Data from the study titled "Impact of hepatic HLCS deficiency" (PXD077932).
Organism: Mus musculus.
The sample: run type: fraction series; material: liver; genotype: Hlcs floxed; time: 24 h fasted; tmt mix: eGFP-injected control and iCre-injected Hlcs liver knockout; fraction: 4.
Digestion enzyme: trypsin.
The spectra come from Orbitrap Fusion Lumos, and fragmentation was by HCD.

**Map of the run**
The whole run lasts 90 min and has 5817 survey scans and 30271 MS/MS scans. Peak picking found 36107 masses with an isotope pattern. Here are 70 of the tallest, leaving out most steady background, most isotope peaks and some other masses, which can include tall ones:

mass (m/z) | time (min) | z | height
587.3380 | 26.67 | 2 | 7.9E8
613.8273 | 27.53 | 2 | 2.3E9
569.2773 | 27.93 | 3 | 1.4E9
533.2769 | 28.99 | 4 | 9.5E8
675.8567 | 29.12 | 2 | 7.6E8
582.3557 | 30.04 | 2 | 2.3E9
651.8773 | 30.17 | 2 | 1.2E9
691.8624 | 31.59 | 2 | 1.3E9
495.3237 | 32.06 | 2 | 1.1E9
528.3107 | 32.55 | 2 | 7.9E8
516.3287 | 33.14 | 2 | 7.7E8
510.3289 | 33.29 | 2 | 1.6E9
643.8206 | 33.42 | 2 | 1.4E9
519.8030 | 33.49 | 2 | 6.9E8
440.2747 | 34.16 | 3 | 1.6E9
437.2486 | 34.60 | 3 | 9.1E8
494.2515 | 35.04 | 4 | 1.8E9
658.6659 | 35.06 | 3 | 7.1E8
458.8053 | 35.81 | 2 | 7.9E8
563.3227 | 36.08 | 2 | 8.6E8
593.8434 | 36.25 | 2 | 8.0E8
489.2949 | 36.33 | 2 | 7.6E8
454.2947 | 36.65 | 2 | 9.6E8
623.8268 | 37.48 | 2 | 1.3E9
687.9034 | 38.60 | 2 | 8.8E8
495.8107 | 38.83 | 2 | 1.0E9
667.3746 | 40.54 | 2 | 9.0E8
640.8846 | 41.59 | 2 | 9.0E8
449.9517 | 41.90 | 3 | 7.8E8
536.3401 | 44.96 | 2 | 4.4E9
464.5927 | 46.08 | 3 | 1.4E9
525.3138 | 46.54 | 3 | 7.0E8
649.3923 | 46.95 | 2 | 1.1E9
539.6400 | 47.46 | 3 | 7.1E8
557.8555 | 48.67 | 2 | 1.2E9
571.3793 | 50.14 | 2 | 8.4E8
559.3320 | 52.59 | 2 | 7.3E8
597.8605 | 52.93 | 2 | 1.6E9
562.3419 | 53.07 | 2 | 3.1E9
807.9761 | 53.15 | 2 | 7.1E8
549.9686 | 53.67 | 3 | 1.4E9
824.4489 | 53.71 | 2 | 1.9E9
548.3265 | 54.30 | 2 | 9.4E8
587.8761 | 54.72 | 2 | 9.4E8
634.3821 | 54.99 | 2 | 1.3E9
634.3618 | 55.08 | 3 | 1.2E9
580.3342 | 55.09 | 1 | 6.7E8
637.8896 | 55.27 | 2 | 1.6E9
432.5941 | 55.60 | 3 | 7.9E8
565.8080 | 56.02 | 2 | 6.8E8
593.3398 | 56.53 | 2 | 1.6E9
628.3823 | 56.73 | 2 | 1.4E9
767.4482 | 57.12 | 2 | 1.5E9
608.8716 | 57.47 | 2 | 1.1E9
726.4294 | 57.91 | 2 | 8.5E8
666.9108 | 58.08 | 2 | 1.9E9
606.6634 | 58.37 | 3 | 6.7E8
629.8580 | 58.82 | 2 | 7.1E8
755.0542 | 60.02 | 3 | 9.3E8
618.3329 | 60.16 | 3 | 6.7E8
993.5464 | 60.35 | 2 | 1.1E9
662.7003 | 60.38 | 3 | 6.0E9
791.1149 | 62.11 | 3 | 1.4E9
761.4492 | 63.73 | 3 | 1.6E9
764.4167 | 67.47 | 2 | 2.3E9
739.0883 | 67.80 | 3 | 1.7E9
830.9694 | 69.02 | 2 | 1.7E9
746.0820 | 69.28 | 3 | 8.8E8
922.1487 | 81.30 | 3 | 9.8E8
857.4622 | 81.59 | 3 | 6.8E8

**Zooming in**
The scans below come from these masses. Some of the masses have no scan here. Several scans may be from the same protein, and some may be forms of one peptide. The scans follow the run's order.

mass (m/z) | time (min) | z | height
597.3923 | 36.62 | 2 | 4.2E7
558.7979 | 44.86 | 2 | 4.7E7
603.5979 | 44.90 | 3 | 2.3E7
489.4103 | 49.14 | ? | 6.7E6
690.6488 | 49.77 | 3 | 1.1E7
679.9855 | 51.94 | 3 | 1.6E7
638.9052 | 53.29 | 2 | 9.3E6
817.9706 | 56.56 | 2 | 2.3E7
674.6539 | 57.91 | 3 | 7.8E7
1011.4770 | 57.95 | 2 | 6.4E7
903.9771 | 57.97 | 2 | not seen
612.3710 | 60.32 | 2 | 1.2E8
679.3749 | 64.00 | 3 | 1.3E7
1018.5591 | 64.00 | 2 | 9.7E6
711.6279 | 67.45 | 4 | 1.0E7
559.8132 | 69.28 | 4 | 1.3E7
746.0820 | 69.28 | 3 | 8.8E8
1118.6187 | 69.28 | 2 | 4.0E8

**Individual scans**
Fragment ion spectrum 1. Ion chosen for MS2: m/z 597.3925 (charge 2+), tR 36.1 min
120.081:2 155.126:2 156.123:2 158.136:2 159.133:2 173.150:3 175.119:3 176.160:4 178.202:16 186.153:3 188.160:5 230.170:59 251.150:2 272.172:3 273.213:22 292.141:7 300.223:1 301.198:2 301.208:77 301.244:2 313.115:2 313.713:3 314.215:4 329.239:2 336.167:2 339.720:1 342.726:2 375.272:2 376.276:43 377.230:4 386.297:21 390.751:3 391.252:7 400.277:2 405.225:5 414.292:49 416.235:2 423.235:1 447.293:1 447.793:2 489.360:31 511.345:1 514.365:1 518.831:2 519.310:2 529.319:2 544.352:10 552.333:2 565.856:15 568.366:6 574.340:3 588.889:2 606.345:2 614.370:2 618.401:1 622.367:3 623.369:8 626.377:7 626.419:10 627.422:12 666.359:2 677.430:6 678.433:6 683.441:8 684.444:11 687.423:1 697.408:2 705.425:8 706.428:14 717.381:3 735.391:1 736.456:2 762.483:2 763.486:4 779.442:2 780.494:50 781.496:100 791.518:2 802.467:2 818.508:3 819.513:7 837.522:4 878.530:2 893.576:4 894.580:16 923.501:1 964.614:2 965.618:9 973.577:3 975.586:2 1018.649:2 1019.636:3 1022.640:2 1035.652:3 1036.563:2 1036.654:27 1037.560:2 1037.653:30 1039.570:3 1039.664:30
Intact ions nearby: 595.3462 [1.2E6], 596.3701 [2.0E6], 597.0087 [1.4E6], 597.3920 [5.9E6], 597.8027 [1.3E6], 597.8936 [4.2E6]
Peaks accounted for: 301.21 (b1), 230.17 (cleaved tag), 780.49 (y5), 414.29 (b2), 376.28 (y1), 489.36 (y2), 273.21 (a1), 386.30 (a2), 626.42 (y3), 705.43 (b5), 683.44 (y4), 292.14 (internal-PGH), 677.43 (a5), 568.37 (b4), 405.23 (internal-LPGH), 893.58 (y6), 390.75 (y5²⁺), 818.51 (b6), 511.35 (b3), 447.29 (y6²⁺)
Candidate: (tmt)-ALPGHLK(tmt) (confidence 99%)
Source protein: Glutathione S-transferase P 1 (Gstp1, P19157) (or a close relative)

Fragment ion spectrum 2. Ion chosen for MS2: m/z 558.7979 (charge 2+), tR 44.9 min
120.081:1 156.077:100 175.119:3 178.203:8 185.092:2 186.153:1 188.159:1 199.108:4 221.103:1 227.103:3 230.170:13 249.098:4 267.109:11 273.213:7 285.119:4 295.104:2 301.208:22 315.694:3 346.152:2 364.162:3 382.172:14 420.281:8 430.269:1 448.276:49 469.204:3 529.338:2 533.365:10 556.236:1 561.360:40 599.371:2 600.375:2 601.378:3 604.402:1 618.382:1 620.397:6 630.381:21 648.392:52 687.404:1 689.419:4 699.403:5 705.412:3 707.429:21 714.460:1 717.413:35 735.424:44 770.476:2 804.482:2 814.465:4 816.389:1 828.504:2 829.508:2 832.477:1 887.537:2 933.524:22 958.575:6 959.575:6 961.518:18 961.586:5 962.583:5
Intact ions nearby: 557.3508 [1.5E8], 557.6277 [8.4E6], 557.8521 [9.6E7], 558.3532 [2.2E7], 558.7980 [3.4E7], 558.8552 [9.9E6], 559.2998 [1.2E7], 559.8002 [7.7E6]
Peaks accounted for: 156.08 (y1), 648.39 (b4), 448.28 (b2), 735.42 (b5), 561.36 (b3), 717.41 (b5-H2O), 933.52 (a7), 301.21 (b1), 630.38 (b4-H2O), 707.43 (a5), 961.52 (b7), 382.17 (y3), 230.17 (cleaved tag), 267.11 (y2-H2O), 533.37 (a3), 420.28 (a2), 273.21 (a1), 620.40 (a4), 285.12 (y2), 814.47 (b6-H2O), 199.11 (internal-PE-CO), 227.10 (internal-PE), 469.20 (y4), 364.16 (y3-H2O), 804.48 (a6), 185.09 (internal-SP), 832.48 (b6), 120.08 (immonium F), 816.39 (y7), 556.24 (y5), 430.27 (b2-H2O)
Candidate: (tmt)-AFLSSPEH (confidence 99%)
Source protein: Glutathione S-transferase P 1 (Gstp1, P19157) (or a close relative)

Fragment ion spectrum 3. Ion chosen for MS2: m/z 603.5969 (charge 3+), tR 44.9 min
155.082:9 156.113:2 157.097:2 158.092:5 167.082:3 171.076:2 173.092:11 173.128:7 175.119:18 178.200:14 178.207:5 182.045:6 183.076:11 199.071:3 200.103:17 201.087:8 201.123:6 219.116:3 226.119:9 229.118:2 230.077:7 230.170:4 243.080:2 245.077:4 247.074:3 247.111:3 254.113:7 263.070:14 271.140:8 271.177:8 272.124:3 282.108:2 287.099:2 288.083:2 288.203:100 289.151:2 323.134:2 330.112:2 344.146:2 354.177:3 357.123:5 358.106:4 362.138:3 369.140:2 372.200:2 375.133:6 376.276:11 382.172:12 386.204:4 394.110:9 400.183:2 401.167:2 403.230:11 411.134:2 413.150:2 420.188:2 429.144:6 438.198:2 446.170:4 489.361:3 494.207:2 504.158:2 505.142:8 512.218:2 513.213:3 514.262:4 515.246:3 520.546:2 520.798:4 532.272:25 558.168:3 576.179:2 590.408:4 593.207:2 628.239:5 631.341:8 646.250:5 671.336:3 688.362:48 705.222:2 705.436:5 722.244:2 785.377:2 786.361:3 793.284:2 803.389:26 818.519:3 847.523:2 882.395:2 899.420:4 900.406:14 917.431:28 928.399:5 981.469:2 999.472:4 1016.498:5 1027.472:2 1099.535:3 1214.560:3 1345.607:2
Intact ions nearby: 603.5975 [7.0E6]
Peaks accounted for: 288.20 (y2), 688.36 (y6), 917.43 (y8), 803.39 (y7), 532.27 (y4), 175.12 (y1), 200.10 (internal-AQ), 263.07 (internal-DM(ox)), 900.41 (y8-NH3), 382.17 (b4-H2O), 173.09 (a2), 183.08 (b2-H2O), 403.23 (y3), 394.11 (internal-MDM(ox)), 271.14 (internal-AAQ), 201.09 (b2), 271.18 (y2-NH3), 631.34 (y5), 254.11 (b3-H2O), 230.08 (internal-ND), 201.12 (internal-VE-CO), 375.13 (internal-QMD), 646.25 (b6), 1016.50 (y9), 158.09 (y1-NH3), 628.24 (b6-H2O), 999.47 (y9-NH3), 899.42 (y8-H2O), 446.17 (internal-AQMD), 514.26 (y4-H2O), 386.20 (y3-NH3), 245.08 (internal-ED), 513.21 (b5-H2O), 272.12 (b3), 247.07 (internal-MD), 219.12 (internal-M(ox)V-CO), 1214.56 (y11-CH4SO), 1099.54 (y10-CH4SO), 671.34 (y6-NH3), 247.11 (internal-M(ox)V), 786.36 (y7-NH3), 515.25 (y4-NH3), 362.14 (internal-DM(ox)V), 400.18 (b4), 785.38 (y7-H2O), 287.10 (internal-NDG), 793.28 (b7), 1345.61 (y12-CH4SO), 157.10 (internal-GV), 401.17 (internal-DGVE), 229.12 (internal-VE), 344.15 (internal-VED)
Candidate: EAAQMDM(ox)VNDGVEDLR (confidence 99%)
Source protein: Glutathione S-transferase P 1 (Gstp1, P19157)

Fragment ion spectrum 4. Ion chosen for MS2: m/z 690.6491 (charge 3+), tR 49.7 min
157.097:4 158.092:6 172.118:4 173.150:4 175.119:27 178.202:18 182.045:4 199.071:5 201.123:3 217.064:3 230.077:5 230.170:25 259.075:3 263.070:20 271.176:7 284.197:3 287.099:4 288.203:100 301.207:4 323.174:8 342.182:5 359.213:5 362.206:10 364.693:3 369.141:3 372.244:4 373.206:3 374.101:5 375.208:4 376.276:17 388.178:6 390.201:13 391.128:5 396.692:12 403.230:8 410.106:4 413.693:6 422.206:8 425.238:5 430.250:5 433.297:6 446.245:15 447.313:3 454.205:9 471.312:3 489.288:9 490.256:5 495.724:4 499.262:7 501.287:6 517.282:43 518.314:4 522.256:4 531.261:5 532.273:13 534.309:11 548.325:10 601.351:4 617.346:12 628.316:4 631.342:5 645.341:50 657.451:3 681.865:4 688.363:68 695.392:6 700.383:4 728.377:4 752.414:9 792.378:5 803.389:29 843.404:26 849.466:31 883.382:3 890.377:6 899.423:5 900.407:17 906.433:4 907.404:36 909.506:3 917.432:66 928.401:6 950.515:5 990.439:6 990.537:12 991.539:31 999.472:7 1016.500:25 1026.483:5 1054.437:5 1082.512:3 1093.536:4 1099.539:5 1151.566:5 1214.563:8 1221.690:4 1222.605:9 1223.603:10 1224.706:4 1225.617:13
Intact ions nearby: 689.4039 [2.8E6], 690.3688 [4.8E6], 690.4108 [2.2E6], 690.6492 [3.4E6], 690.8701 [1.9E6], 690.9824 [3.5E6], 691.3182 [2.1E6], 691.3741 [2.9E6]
Against scan 3, the neutral mass is about 261.16 Da heavier. The peaks in common include scan 3's y2, y3, y4, y5, y6, y7, y8 and y9. Moved by the same mass: scan 3's b6 to 907.40, b7 to 1054.44.
Peaks accounted for: 288.20 (y2), 688.36 (y6), 917.43 (y8), 907.40 (b6), 803.39 (y7), 175.12 (y1), 230.17 (cleaved tag), 1016.50 (y9), 263.07 (internal-DM(ox)), 900.41 (y8-NH3), 532.27 (y4), 403.23 (y3), 1214.56 (y11-CH4SO), 271.18 (y2-NH3), 999.47 (y9-NH3), 990.44 (b7-CH4SO), 158.09 (y1-NH3), 501.29 (b3), 890.38 (b6-NH3), 631.34 (y5), 792.38 (b5), 359.21 (b1), 899.42 (y8-H2O), 1099.54 (y10-CH4SO), 1054.44 (b7), 230.08 (internal-ND), 430.25 (b2), 287.10 (internal-NDG), 157.10 (internal-GV)
Candidate: (tmt)-EAAQM(diox)DM(ox)VNDGVEDLR (confidence 90%)
Source protein: Glutathione S-transferase P 1 (Gstp1, P19157)

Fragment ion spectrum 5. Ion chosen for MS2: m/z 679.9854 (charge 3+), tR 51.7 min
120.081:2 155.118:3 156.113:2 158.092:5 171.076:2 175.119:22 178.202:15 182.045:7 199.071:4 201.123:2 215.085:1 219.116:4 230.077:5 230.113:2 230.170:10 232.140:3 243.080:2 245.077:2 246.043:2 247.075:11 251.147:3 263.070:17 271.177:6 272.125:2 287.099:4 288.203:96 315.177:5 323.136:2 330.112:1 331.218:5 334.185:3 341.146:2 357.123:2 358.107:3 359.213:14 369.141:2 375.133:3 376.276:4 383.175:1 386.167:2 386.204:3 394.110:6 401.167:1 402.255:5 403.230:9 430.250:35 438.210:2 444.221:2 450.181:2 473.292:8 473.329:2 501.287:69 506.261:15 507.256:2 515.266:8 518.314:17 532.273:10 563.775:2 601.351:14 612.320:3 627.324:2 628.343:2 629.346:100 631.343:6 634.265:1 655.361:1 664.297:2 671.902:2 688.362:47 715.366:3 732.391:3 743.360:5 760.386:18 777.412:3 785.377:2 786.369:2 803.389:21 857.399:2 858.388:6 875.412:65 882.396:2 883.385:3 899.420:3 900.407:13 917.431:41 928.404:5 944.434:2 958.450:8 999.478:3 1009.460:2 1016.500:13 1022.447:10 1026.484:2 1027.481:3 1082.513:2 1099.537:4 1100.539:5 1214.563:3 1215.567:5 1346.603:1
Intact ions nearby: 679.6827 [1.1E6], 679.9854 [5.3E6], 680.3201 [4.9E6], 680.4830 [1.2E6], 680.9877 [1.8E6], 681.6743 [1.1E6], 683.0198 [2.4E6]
Compared with scan 3, this peptide measures about 229.17 Da heavier. Recurring here: that scan's y2, y3, y4, y5, y6, y7, y8 and y9. Moved by the same mass: scan 3's b2 to 430.25, b3 to 501.29, b4 to 629.35, b6 to 875.41, b7 to 1022.45.
Peaks accounted for: 629.35 (b4), 288.20 (y2), 501.29 (b3), 875.41 (b6), 688.36 (y6), 917.43 (y8), 430.25 (b2), 175.12 (y1), 803.39 (y7), 760.39 (b5), 263.07 (internal-DM(ox)), 601.35 (a4), 359.21 (b1), 1016.50 (y9), 900.41 (y8-NH3), 247.08 (internal-MD), 1022.45 (b7), 532.27 (y4), 230.17 (cleaved tag), 403.23 (y3), 958.45 (b7-CH4SO), 473.29 (a3), 271.18 (y2-NH3), 858.39 (b6-NH3), 394.11 (internal-MDM(ox)), 631.34 (y5), 158.09 (y1-NH3), 230.08 (internal-ND), 331.22 (a1), 1100.54 (y10-CH4SO M+1), 743.36 (b5-NH3), 402.26 (a2), 1099.54 (y10-CH4SO), 287.10 (internal-NDG), 999.48 (y9-NH3), 899.42 (y8-H2O), 732.39 (a5), 1214.56 (y11-CH4SO), 386.20 (y3-NH3), 612.32 (b4-NH3), 375.13 (internal-QMD), 857.40 (b6-H2O), 245.08 (internal-ED), 785.38 (y7-H2O), 786.37 (y7-NH3), 272.13 (internal-DGV), 386.17 (internal-VNDG), 401.17 (internal-DGVE)
Candidate: (tmt)-EAAQMDM(ox)VNDGVEDLR (confidence 99%)
Source protein: Glutathione S-transferase P 1 (Gstp1, P19157)

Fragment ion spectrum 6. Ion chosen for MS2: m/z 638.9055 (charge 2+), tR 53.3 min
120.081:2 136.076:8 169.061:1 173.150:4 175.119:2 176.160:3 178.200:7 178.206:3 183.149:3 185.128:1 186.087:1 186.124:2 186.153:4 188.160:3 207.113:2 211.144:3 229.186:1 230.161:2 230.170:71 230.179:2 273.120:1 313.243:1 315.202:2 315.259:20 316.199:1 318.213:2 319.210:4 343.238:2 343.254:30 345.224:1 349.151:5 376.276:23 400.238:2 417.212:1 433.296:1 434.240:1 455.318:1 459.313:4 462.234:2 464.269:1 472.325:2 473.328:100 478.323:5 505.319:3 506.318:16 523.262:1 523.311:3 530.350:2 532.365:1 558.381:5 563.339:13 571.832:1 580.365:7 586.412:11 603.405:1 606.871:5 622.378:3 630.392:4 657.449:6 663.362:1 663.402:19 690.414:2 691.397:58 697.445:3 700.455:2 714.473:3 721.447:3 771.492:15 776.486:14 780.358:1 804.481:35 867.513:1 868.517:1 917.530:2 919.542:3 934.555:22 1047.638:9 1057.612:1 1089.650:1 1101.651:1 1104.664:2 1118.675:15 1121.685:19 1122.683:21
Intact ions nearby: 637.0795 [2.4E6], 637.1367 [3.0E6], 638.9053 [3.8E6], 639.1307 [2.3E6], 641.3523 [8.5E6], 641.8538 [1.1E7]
Peaks accounted for: 473.33 (y2), 230.17 (cleaved tag), 691.40 (b4), 804.48 (b5), 343.25 (b1), 376.28 (y1), 934.56 (y6), 315.26 (a1), 663.40 (a4), 506.32 (b2), 771.49 (y5), 776.49 (a5), 563.34 (b3), 586.41 (y3), 136.08 (immonium Y), 349.15 (internal-YGQ), 478.32 (a2), 630.39 (precursor-NH3²⁺), 697.45 (y4-NH3), 714.47 (y4), 183.15 (internal-LP-CO), 211.14 (internal-LP), 462.23 (internal-YGQL), 917.53 (y6-NH3), 186.09 (internal-GQ), 455.32 (y2-H2O)
Candidate: (tmt)-LYGQLPK(tmt) (confidence 99%)
Source protein: Glutathione S-transferase P 1 (Gstp1, P19157) (or a close relative)

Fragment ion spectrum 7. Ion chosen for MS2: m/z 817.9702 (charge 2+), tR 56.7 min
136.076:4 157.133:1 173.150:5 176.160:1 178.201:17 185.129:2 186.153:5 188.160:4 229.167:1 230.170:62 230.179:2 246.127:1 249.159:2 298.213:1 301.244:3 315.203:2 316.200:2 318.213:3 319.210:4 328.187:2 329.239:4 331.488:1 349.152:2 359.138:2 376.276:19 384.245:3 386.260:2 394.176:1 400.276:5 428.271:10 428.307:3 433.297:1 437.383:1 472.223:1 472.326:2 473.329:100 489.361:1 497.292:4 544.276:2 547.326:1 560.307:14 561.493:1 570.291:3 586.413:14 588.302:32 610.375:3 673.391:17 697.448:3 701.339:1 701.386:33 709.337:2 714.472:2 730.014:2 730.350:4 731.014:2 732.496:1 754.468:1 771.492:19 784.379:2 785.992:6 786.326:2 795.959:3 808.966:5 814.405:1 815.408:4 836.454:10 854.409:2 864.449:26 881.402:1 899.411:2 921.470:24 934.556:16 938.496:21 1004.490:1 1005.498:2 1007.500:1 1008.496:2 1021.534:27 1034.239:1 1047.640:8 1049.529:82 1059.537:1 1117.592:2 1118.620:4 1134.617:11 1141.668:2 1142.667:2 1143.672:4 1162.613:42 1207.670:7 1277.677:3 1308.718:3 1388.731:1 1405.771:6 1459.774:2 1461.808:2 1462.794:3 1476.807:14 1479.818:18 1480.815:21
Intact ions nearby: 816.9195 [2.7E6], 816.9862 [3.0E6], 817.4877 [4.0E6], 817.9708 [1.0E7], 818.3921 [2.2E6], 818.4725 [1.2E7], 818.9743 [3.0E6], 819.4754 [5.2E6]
Against scan 6, this peptide measures about 358.13 Da heavier. The peaks in common include scan 6's y1, y2, y3, y4, y5 and y6. Shifted by that mass: scan 6's b1 to 701.39 (b4 here), b2 to 864.45 (b5 here), b3 to 921.47 (b6 here), b4 to 1049.53 (b7 here), b5 to 1162.61 (b8 here).
Peaks accounted for: 473.33 (y2), 1049.53 (b7), 230.17 (cleaved tag), 1162.61 (b8), 701.39 (b4), 588.30 (b3), 1021.53 (a7), 864.45 (b5), 921.47 (b6), 771.49 (y5), 376.28 (y1), 673.39 (a4), 934.56 (y6), 586.41 (y3), 560.31 (a3), 1134.62 (a8), 428.27 (b2), 836.45 (a5), 1047.64 (y7), 1207.67 (y8), 808.97 (precursor-H2O²⁺), 400.28 (a2), 136.08 (immonium Y), 570.29 (b3-H2O), 697.45 (y4-NH3), 1308.72 (y9), 714.47 (y4), 349.15 (internal-YGQ), 754.47 (y5-NH3)
Candidate: (tmt)-PTC(cam)LYGQLPK(tmt) (confidence 99%)
Source protein: Glutathione S-transferase P 1 (Gstp1, P19157) (or a close relative)

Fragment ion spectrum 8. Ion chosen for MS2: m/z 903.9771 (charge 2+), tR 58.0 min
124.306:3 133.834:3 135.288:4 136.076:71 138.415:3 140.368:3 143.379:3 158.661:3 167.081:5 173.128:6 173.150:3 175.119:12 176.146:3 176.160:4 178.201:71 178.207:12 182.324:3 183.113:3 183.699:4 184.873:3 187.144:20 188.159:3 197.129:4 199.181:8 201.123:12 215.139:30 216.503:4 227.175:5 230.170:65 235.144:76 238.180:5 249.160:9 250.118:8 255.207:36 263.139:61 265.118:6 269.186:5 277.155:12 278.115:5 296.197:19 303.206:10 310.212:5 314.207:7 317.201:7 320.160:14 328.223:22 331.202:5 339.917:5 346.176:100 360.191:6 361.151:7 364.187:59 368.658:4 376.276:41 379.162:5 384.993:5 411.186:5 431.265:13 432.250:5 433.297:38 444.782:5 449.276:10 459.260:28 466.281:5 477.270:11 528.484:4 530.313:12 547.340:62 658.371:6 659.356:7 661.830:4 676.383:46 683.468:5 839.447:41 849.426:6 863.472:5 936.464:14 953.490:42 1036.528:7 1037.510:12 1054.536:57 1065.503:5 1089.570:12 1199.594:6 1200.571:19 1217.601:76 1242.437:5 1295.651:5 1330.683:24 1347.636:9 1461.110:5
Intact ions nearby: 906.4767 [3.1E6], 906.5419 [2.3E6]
Peaks accounted for: 346.18 (b3-H2O), 1217.60 (y8), 235.14 (a2), 136.08 (immonium Y), 230.17 (cleaved tag), 547.34 (y3), 263.14 (b2), 364.19 (b3), 1054.54 (y7), 676.38 (y4), 953.49 (y6), 839.45 (y5), 376.28 (y1), 433.30 (y2), 215.14 (internal-TL), 459.26 (b4-H2O), 1330.68 (y9), 328.22 (internal-TLI), 187.14 (internal-TL-CO), 296.20 (internal-VTL-H2O), 1200.57 (y8-NH3), 936.46 (y6-NH3), 277.16 (internal-IY), 530.31 (y3-NH3), 1037.51 (y7-NH3), 201.12 (internal-VT), 477.27 (b4), 449.28 (a4), 249.16 (internal-IY-CO), 199.18 (internal-LI-CO), 250.12 (internal-NY-CO), 1036.53 (y7-H2O), 361.15 (internal-YTN-H2O), 659.36 (y4-NH3), 314.21 (internal-VTL), 1199.59 (y8-H2O), 173.13 (internal-VT-CO), 265.12 (internal-YT), 658.37 (y4-H2O), 278.12 (internal-NY), 227.18 (internal-LI), 379.16 (internal-YTN), 310.21 (internal-TLI-H2O), 197.13 (internal-TL-H2O), 183.11 (internal-VT-H2O)
Candidate: YVTLIYTNYENGK(tmt) (confidence 99%)
Source protein: Glutathione S-transferase P 1 (Gstp1, P19157)

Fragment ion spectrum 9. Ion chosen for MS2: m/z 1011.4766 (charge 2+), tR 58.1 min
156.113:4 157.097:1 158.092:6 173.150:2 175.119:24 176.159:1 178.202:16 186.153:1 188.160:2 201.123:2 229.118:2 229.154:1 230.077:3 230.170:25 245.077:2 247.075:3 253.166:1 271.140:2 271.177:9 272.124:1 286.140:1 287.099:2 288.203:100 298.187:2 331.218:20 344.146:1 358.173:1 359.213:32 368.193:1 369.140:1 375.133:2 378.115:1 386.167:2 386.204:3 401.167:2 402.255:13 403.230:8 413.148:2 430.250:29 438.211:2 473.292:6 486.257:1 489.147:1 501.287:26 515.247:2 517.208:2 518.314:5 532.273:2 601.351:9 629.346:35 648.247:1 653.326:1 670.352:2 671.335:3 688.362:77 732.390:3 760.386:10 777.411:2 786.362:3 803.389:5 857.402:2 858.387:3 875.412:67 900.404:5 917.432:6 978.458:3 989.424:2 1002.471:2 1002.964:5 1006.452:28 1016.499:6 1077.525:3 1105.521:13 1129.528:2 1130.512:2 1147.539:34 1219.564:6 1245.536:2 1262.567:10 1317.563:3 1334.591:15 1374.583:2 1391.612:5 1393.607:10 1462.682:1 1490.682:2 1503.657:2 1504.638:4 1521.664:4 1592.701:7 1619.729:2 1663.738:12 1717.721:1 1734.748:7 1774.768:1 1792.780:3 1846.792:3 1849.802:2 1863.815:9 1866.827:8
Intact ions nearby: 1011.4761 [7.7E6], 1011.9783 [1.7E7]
Compared with scan 5, the neutral mass is about 16.00 Da lighter. The peaks in common include that scan's y1, y2, y3, y4, y6, y7, y8 and y9. Shifted by that mass: that scan's b7 to 1006.45.
Peaks accounted for: 288.20 (y2), 688.36 (y6), 875.41 (b6), 629.35 (b4), 1147.54 (y10), 359.21 (b1), 430.25 (b2), 1006.45 (b7), 501.29 (b3), 230.17 (cleaved tag), 175.12 (y1), 331.22 (a1), 1334.59 (b10), 402.26 (a2), 1105.52 (b8), 1663.74 (y15), 760.39 (b5), 1393.61 (y12), 1262.57 (y11), 601.35 (a4), 271.18 (y2-NH3), 403.23 (y3), 1592.70 (y14), 1734.75 (b14), 1016.50 (y9), 917.43 (y8), 473.29 (a3), 158.09 (y1-NH3), 1219.56 (b9), 900.40 (y8-NH3), 1002.96 (precursor-NH3²⁺), 1391.61 (b11), 803.39 (y7), 1521.66 (y13), 1504.64 (y13-NH3), 858.39 (b6-NH3), 978.46 (a7), 1077.53 (a8), 671.34 (y6-NH3), 386.20 (y3-NH3), 230.08 (internal-ND), 786.36 (y7-NH3), 1317.56 (b10-NH3), 247.08 (internal-MD), 732.39 (a5), 245.08 (internal-ED), 401.17 (internal-DGVE), 201.12 (internal-VE-CO), 670.35 (y6-H2O), 229.12 (internal-VE), 532.27 (y4), 1002.47 (precursor-H2O²⁺), 287.10 (internal-NDG), 1245.54 (y11-NH3), 1129.53 (y10-H2O), 1503.66 (y13-H2O), 857.40 (b6-H2O), 1374.58 (b11-NH3), 989.42 (b7-NH3), 1619.73 (b13), 386.17 (internal-VNDG), 515.25 (y4-NH3), 375.13 (internal-QMD), 1130.51 (y10-NH3), 271.14 (internal-AAQ), 1490.68 (b12), 286.14 (internal-GVE), 344.15 (internal-VED), 378.12 (internal-MDM), 272.12 (internal-DGV), 1462.68 (a12), 1717.72 (b14-NH3), 157.10 (internal-GV)
Candidate: (tmt)-EAAQMDMVNDGVEDLR (confidence 99%)
Source protein: Glutathione S-transferase P 1 (Gstp1, P19157)

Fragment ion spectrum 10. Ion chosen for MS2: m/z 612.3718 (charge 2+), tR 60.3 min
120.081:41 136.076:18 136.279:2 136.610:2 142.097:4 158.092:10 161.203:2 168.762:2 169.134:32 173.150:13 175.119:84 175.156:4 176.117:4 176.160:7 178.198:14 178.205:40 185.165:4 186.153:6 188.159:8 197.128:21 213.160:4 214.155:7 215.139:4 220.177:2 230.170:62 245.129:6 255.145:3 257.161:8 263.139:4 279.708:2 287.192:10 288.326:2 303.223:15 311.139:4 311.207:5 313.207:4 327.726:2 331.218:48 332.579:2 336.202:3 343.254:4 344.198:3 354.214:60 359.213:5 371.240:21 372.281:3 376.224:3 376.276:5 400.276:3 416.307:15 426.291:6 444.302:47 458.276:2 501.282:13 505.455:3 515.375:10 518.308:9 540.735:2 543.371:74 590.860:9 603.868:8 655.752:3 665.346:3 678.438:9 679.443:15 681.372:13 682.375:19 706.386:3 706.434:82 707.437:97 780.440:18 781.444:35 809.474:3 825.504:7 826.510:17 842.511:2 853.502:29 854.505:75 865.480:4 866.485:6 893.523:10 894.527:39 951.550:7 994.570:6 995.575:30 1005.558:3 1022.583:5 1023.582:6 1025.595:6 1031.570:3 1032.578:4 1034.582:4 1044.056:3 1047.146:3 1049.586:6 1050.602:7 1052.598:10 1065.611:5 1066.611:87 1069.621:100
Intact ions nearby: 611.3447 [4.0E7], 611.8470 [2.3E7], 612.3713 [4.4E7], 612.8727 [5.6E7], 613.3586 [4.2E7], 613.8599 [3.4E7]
Peaks accounted for: 175.12 (y1), 706.43 (b4), 543.37 (b3), 230.17 (cleaved tag), 354.21 (y3-NH3), 331.22 (b1), 444.30 (b2), 120.08 (immonium F), 853.50 (b5), 371.24 (y3), 780.44 (y6), 136.08 (immonium Y), 303.22 (a1), 416.31 (a2), 681.37 (y5), 501.28 (y4-NH3), 158.09 (y1-NH3), 515.38 (a3), 893.52 (y7), 518.31 (y4), 678.44 (a4), 257.16 (y2-NH3), 825.50 (a5), 426.29 (b2-H2O), 344.20 (internal-FPV), 376.22 (internal-IVY)
Candidate: (tmt)-TIVYFPVR (confidence 99%)
Source protein: Glutathione S-transferase P 1 (Gstp1, P19157)

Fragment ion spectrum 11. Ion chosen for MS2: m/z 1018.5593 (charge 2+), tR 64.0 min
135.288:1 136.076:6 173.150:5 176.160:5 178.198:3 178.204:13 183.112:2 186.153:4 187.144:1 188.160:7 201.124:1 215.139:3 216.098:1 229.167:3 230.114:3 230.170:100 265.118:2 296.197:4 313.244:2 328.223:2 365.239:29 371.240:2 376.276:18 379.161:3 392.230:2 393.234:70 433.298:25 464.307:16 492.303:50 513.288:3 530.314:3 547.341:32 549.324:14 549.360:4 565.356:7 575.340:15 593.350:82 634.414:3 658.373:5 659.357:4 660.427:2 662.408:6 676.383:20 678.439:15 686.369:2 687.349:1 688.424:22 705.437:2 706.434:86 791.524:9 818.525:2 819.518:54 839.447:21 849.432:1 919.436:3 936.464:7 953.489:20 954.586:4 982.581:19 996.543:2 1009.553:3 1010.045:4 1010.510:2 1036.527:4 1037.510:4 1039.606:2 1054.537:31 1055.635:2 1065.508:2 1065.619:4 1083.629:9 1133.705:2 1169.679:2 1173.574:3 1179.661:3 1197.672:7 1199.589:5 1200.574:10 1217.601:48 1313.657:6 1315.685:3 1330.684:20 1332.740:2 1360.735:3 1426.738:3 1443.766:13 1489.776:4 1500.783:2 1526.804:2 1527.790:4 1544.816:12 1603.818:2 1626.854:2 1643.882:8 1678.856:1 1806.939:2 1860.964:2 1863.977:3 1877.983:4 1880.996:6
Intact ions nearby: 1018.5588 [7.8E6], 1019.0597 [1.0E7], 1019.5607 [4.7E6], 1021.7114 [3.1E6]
Against scan 8, this peptide measures about 229.16 Da heavier. The peaks in common include that scan's y2, y3, y4, y5, y6, y7, y8 and y9. Shifted by that mass: scan 8's b2 to 492.30, b3 to 593.35, b4 to 706.43.
Peaks accounted for: 230.17 (cleaved tag), 706.43 (b4), 593.35 (b3), 393.23 (b1), 819.52 (b5), 492.30 (b2), 1217.60 (y8), 547.34 (y3), 1054.54 (y7), 365.24 (a1), 433.30 (y2), 688.42 (b4-H2O), 839.45 (y5), 953.49 (y6), 1330.68 (y9), 676.38 (y4), 982.58 (b6), 376.28 (y1), 464.31 (a2), 575.34 (b3-H2O), 678.44 (a4), 1443.77 (y10), 1544.82 (y11), 1200.57 (y8-NH3), 1083.63 (b7), 791.52 (a5), 1643.88 (y12), 1197.67 (b8), 565.36 (a3), 936.46 (y6-NH3), 1313.66 (y9-NH3), 136.08 (immonium Y), 1199.59 (y8-H2O), 658.37 (y4-H2O), 1037.51 (y7-NH3), 954.59 (a6), 1010.05 (precursor-NH3²⁺), 1489.78 (b10), 1527.79 (y11-NH3), 1036.53 (y7-H2O), 1065.62 (b7-H2O), 659.36 (y4-NH3), 1360.74 (b9), 215.14 (internal-TL), 530.31 (y3-NH3), 1179.66 (b8-H2O), 379.16 (internal-YTN), 1426.74 (y10-NH3), 1009.55 (precursor-H2O²⁺), 1526.80 (y11-H2O), 328.22 (internal-TLI), 1055.64 (a7), 1603.82 (b11), 1626.85 (y12-NH3), 1332.74 (a9), 1169.68 (a8), 265.12 (internal-YT), 183.11 (internal-VT-H2O), 187.14 (internal-TL-CO), 216.10 (internal-TN), 201.12 (internal-VT)
Candidate: (tmt)-YVTLIYTNYENGK(tmt) (confidence 99%)
Source protein: Glutathione S-transferase P 1 (Gstp1, P19157)

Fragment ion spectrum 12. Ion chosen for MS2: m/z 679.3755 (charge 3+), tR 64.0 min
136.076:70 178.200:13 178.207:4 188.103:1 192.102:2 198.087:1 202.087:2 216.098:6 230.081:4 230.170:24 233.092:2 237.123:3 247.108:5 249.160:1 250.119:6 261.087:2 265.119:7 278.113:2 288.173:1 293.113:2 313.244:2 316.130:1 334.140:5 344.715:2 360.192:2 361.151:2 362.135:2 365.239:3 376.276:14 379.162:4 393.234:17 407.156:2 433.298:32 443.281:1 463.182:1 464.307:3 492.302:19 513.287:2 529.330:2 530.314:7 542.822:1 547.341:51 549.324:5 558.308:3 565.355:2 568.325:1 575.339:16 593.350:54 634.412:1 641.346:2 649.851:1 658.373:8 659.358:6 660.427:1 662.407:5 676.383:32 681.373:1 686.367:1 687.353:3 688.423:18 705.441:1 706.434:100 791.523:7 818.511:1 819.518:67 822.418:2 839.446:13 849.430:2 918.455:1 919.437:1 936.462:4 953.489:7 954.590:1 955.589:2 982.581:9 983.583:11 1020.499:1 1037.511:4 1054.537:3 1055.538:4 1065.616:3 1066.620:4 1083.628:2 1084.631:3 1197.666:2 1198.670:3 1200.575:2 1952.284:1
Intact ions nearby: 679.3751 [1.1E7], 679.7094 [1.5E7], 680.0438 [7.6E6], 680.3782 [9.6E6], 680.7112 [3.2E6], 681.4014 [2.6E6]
Same neutral mass as scan 11, in a different charge state and at about the same time. The peaks in common include that scan's b8, y1, y2, y3, y4, y5, y6 and y7.
Peaks accounted for: 706.43 (b4), 136.08 (immonium Y), 819.52 (b5), 593.35 (b3), 547.34 (y3), 676.38 (y4), 433.30 (y2), 230.17 (cleaved tag), 492.30 (b2), 688.42 (b4-H2O), 393.23 (b1), 575.34 (b3-H2O), 376.28 (y1), 839.45 (y5), 983.58 (b6 M+1), 982.58 (b6), 658.37 (y4-H2O), 530.31 (y3-NH3), 791.52 (a5), 265.12 (internal-YT), 953.49 (y6), 659.36 (y4-NH3), 250.12 (internal-NY-CO), 216.10 (internal-TN), 247.11 (internal-YT-H2O), 1037.51 (y7-NH3), 936.46 (y6-NH3), 379.16 (internal-YTN), 1055.54 (y7 M+1), 464.31 (a2), 1065.62 (b7-H2O), 1198.67 (b8 M+1), 237.12 (internal-YT-CO), 365.24 (a1), 1054.54 (y7), 1083.63 (b7), 822.42 (y5-NH3), 1197.67 (b8), 361.15 (internal-YTN-H2O), 293.11 (internal-YE), 565.36 (a3), 278.11 (internal-NY), 529.33 (y3-H2O), 407.16 (internal-NYE), 1200.58 (y8-NH3), 188.10 (internal-TN-CO), 954.59 (a6), 198.09 (internal-TN-H2O)
Candidate: (tmt)-YVTLIYTNYENGK(tmt) (confidence 99%)
Source protein: Glutathione S-transferase P 1 (Gstp1, P19157)

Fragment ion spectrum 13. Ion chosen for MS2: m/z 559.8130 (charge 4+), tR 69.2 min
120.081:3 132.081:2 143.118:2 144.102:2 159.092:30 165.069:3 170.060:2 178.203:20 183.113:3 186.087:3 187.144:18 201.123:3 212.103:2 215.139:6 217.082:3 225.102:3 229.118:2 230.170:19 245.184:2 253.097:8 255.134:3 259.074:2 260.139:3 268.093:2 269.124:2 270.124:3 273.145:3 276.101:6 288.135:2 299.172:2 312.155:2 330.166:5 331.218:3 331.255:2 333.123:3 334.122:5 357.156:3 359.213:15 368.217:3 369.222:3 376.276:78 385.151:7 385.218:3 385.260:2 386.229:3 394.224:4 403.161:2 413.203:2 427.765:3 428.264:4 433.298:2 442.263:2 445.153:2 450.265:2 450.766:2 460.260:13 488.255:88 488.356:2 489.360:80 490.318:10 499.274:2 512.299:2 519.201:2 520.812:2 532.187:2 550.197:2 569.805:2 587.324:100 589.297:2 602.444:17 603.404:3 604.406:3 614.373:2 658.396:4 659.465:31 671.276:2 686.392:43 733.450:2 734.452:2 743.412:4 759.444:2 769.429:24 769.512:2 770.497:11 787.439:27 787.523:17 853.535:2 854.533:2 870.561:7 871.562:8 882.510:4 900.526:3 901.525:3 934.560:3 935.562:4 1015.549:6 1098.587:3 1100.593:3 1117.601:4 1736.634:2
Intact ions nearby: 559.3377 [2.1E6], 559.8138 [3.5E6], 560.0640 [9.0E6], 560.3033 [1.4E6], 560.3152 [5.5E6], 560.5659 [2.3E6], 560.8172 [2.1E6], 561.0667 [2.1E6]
Peaks accounted for: 587.32 (b3), 488.26 (b2), 489.36 (y2), 376.28 (y1), 686.39 (b4), 659.47 (y4), 159.09 (immonium W), 787.44 (b5), 769.43 (b5-H2O), 230.17 (cleaved tag), 187.14 (internal-TI-CO), 787.52 (y5), 602.44 (y3), 359.21 (b1), 460.26 (a2), 770.50 (y5-NH3), 871.56 (y6-CH4SO M+1), 870.56 (y6-CH4SO), 385.15 (internal-DTW-H2O), 215.14 (internal-TI), 276.10 (internal-M(ox)Q), 1015.55 (b7), 330.17 (internal-TID), 334.12 (internal-WM(ox)), 882.51 (b6-H2O), 658.40 (a4), 333.12 (internal-M(ox)QG), 217.08 (internal-DT), 934.56 (y6), 186.09 (internal-QG), 260.14 (internal-TW-CO), 331.22 (a1), 901.53 (b6 M+1), 201.12 (internal-VT), 900.53 (b6), 1098.59 (b8-H2O), 270.12 (internal-TW-H2O), 183.11 (internal-VT-H2O), 403.16 (internal-DTW), 550.20 (internal-DTWM(ox)), 759.44 (a5), 229.12 (internal-EV), 312.16 (internal-TID-H2O), 288.14 (internal-TW), 245.18 (y2²⁺), 299.17 (internal-QGL), 519.20 (internal-WM(ox)QG)
Candidate: (tmt)-EEVVTIDTWM(ox)QGLLK(tmt) (confidence 95%)
Source protein: Glutathione S-transferase P 1 (Gstp1, P19157) (or a close relative)

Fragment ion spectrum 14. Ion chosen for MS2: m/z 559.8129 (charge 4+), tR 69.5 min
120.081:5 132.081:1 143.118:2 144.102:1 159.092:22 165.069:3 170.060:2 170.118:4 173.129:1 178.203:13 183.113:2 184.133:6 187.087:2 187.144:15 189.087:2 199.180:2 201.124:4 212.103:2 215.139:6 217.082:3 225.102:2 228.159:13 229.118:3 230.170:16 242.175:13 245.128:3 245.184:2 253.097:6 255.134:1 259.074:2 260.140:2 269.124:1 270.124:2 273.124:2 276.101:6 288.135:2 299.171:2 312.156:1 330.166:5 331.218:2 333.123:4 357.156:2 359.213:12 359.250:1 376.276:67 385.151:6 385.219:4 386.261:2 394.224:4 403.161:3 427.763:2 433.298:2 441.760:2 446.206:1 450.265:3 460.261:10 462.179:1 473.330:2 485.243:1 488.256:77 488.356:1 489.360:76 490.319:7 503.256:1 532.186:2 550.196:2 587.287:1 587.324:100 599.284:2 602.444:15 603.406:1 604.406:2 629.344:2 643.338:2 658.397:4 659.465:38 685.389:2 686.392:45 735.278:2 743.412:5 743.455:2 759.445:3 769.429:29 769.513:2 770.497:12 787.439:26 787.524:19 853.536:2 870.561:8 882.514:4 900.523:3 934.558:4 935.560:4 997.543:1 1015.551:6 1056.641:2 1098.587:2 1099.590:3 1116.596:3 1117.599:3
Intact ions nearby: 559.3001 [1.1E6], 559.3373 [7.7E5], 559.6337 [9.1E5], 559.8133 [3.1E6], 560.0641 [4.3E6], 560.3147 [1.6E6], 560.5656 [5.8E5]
Same precursor as scan 13 and at about the same time. Recurring here: scan 13's b7, y1, y2, y2²⁺, y3, y4, y5 and y6.
Peaks accounted for: 587.32 (b3), 488.26 (b2), 489.36 (y2), 376.28 (y1), 686.39 (b4), 659.47 (y4), 769.43 (b5-H2O), 787.44 (b5), 159.09 (immonium W), 787.52 (y5), 230.17 (cleaved tag), 602.44 (y3), 187.14 (internal-TI-CO), 770.50 (y5-NH3), 359.21 (b1), 460.26 (a2), 870.56 (y6-CH4SO), 276.10 (internal-M(ox)Q), 385.15 (internal-DTW-H2O), 1015.55 (b7), 215.14 (internal-TI), 330.17 (internal-TID), 935.56 (y6 M+1), 658.40 (a4), 934.56 (y6), 882.51 (b6-H2O), 333.12 (internal-M(ox)QG), 201.12 (internal-VT), 1117.60 (b8 M+1), 403.16 (internal-DTW), 1116.60 (b8), 900.52 (b6), 217.08 (internal-DT), 759.45 (a5), 229.12 (internal-EV), 1098.59 (b8-H2O), 260.14 (internal-TW-CO), 331.22 (a1), 245.18 (y2²⁺), 270.12 (internal-TW-H2O), 550.20 (internal-DTWM(ox)), 1056.64 (y7-CH4SO), 189.09 (internal-DT-CO), 288.14 (internal-TW), 299.17 (internal-QGL), 183.11 (internal-VT-H2O), 173.13 (internal-VT-CO), 312.16 (internal-TID-H2O), 359.25 (y1-NH3), 462.18 (internal-WM(ox)Q), 997.54 (b7-H2O), 446.21 (internal-M(ox)QGL)
Candidate: (tmt)-EEVVTIDTWM(ox)QGLLK(tmt) (confidence 98%)
Source protein: Glutathione S-transferase P 1 (Gstp1, P19157) (or a close relative)

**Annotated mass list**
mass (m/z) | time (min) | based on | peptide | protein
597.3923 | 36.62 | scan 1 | (tmt)-ALPGHLK(tmt) | Gstp1 (or a close relative)
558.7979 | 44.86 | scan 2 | (tmt)-AFLSSPEH | Gstp1 (or a close relative)
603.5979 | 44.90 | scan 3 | EAAQMDM(ox)VNDGVEDLR | Gstp1
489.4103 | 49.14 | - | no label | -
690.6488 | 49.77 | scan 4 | (tmt)-EAAQM(diox)DM(ox)VNDGVEDLR | Gstp1
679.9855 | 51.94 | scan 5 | (tmt)-EAAQMDM(ox)VNDGVEDLR | Gstp1
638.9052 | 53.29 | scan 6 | (tmt)-LYGQLPK(tmt) | Gstp1 (or a close relative)
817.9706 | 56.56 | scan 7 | (tmt)-PTC(cam)LYGQLPK(tmt) | Gstp1 (or a close relative)
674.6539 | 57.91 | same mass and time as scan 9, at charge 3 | (tmt)-EAAQMDMVNDGVEDLR | Gstp1
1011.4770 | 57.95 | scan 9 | (tmt)-EAAQMDMVNDGVEDLR | Gstp1
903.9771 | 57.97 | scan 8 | YVTLIYTNYENGK(tmt) | Gstp1
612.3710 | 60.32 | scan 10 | (tmt)-TIVYFPVR | Gstp1
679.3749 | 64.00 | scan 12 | (tmt)-YVTLIYTNYENGK(tmt) | Gstp1
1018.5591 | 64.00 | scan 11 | (tmt)-YVTLIYTNYENGK(tmt) | Gstp1
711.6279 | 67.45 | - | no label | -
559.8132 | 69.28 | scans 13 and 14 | (tmt)-EEVVTIDTWM(ox)QGLLK(tmt) | Gstp1 (or a close relative)
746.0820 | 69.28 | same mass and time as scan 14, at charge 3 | (tmt)-EEVVTIDTWM(ox)QGLLK(tmt) | Gstp1 (or a close relative)
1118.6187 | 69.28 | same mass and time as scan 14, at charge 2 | (tmt)-EEVVTIDTWM(ox)QGLLK(tmt) | Gstp1 (or a close relative)

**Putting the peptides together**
- Scans 1, 2, 3, 4, 5, 6, 7, 8, 9, 10, 11, 12, 13 and 14: 8 peptides of Glutathione S-transferase P 1 (Gstp1, P19157). These scans cover residues 5-12, 31-55, 86-101, 104-116, 122-128 and 192-199 of its 210 residues. 5 of the peptides could also come from a close relative.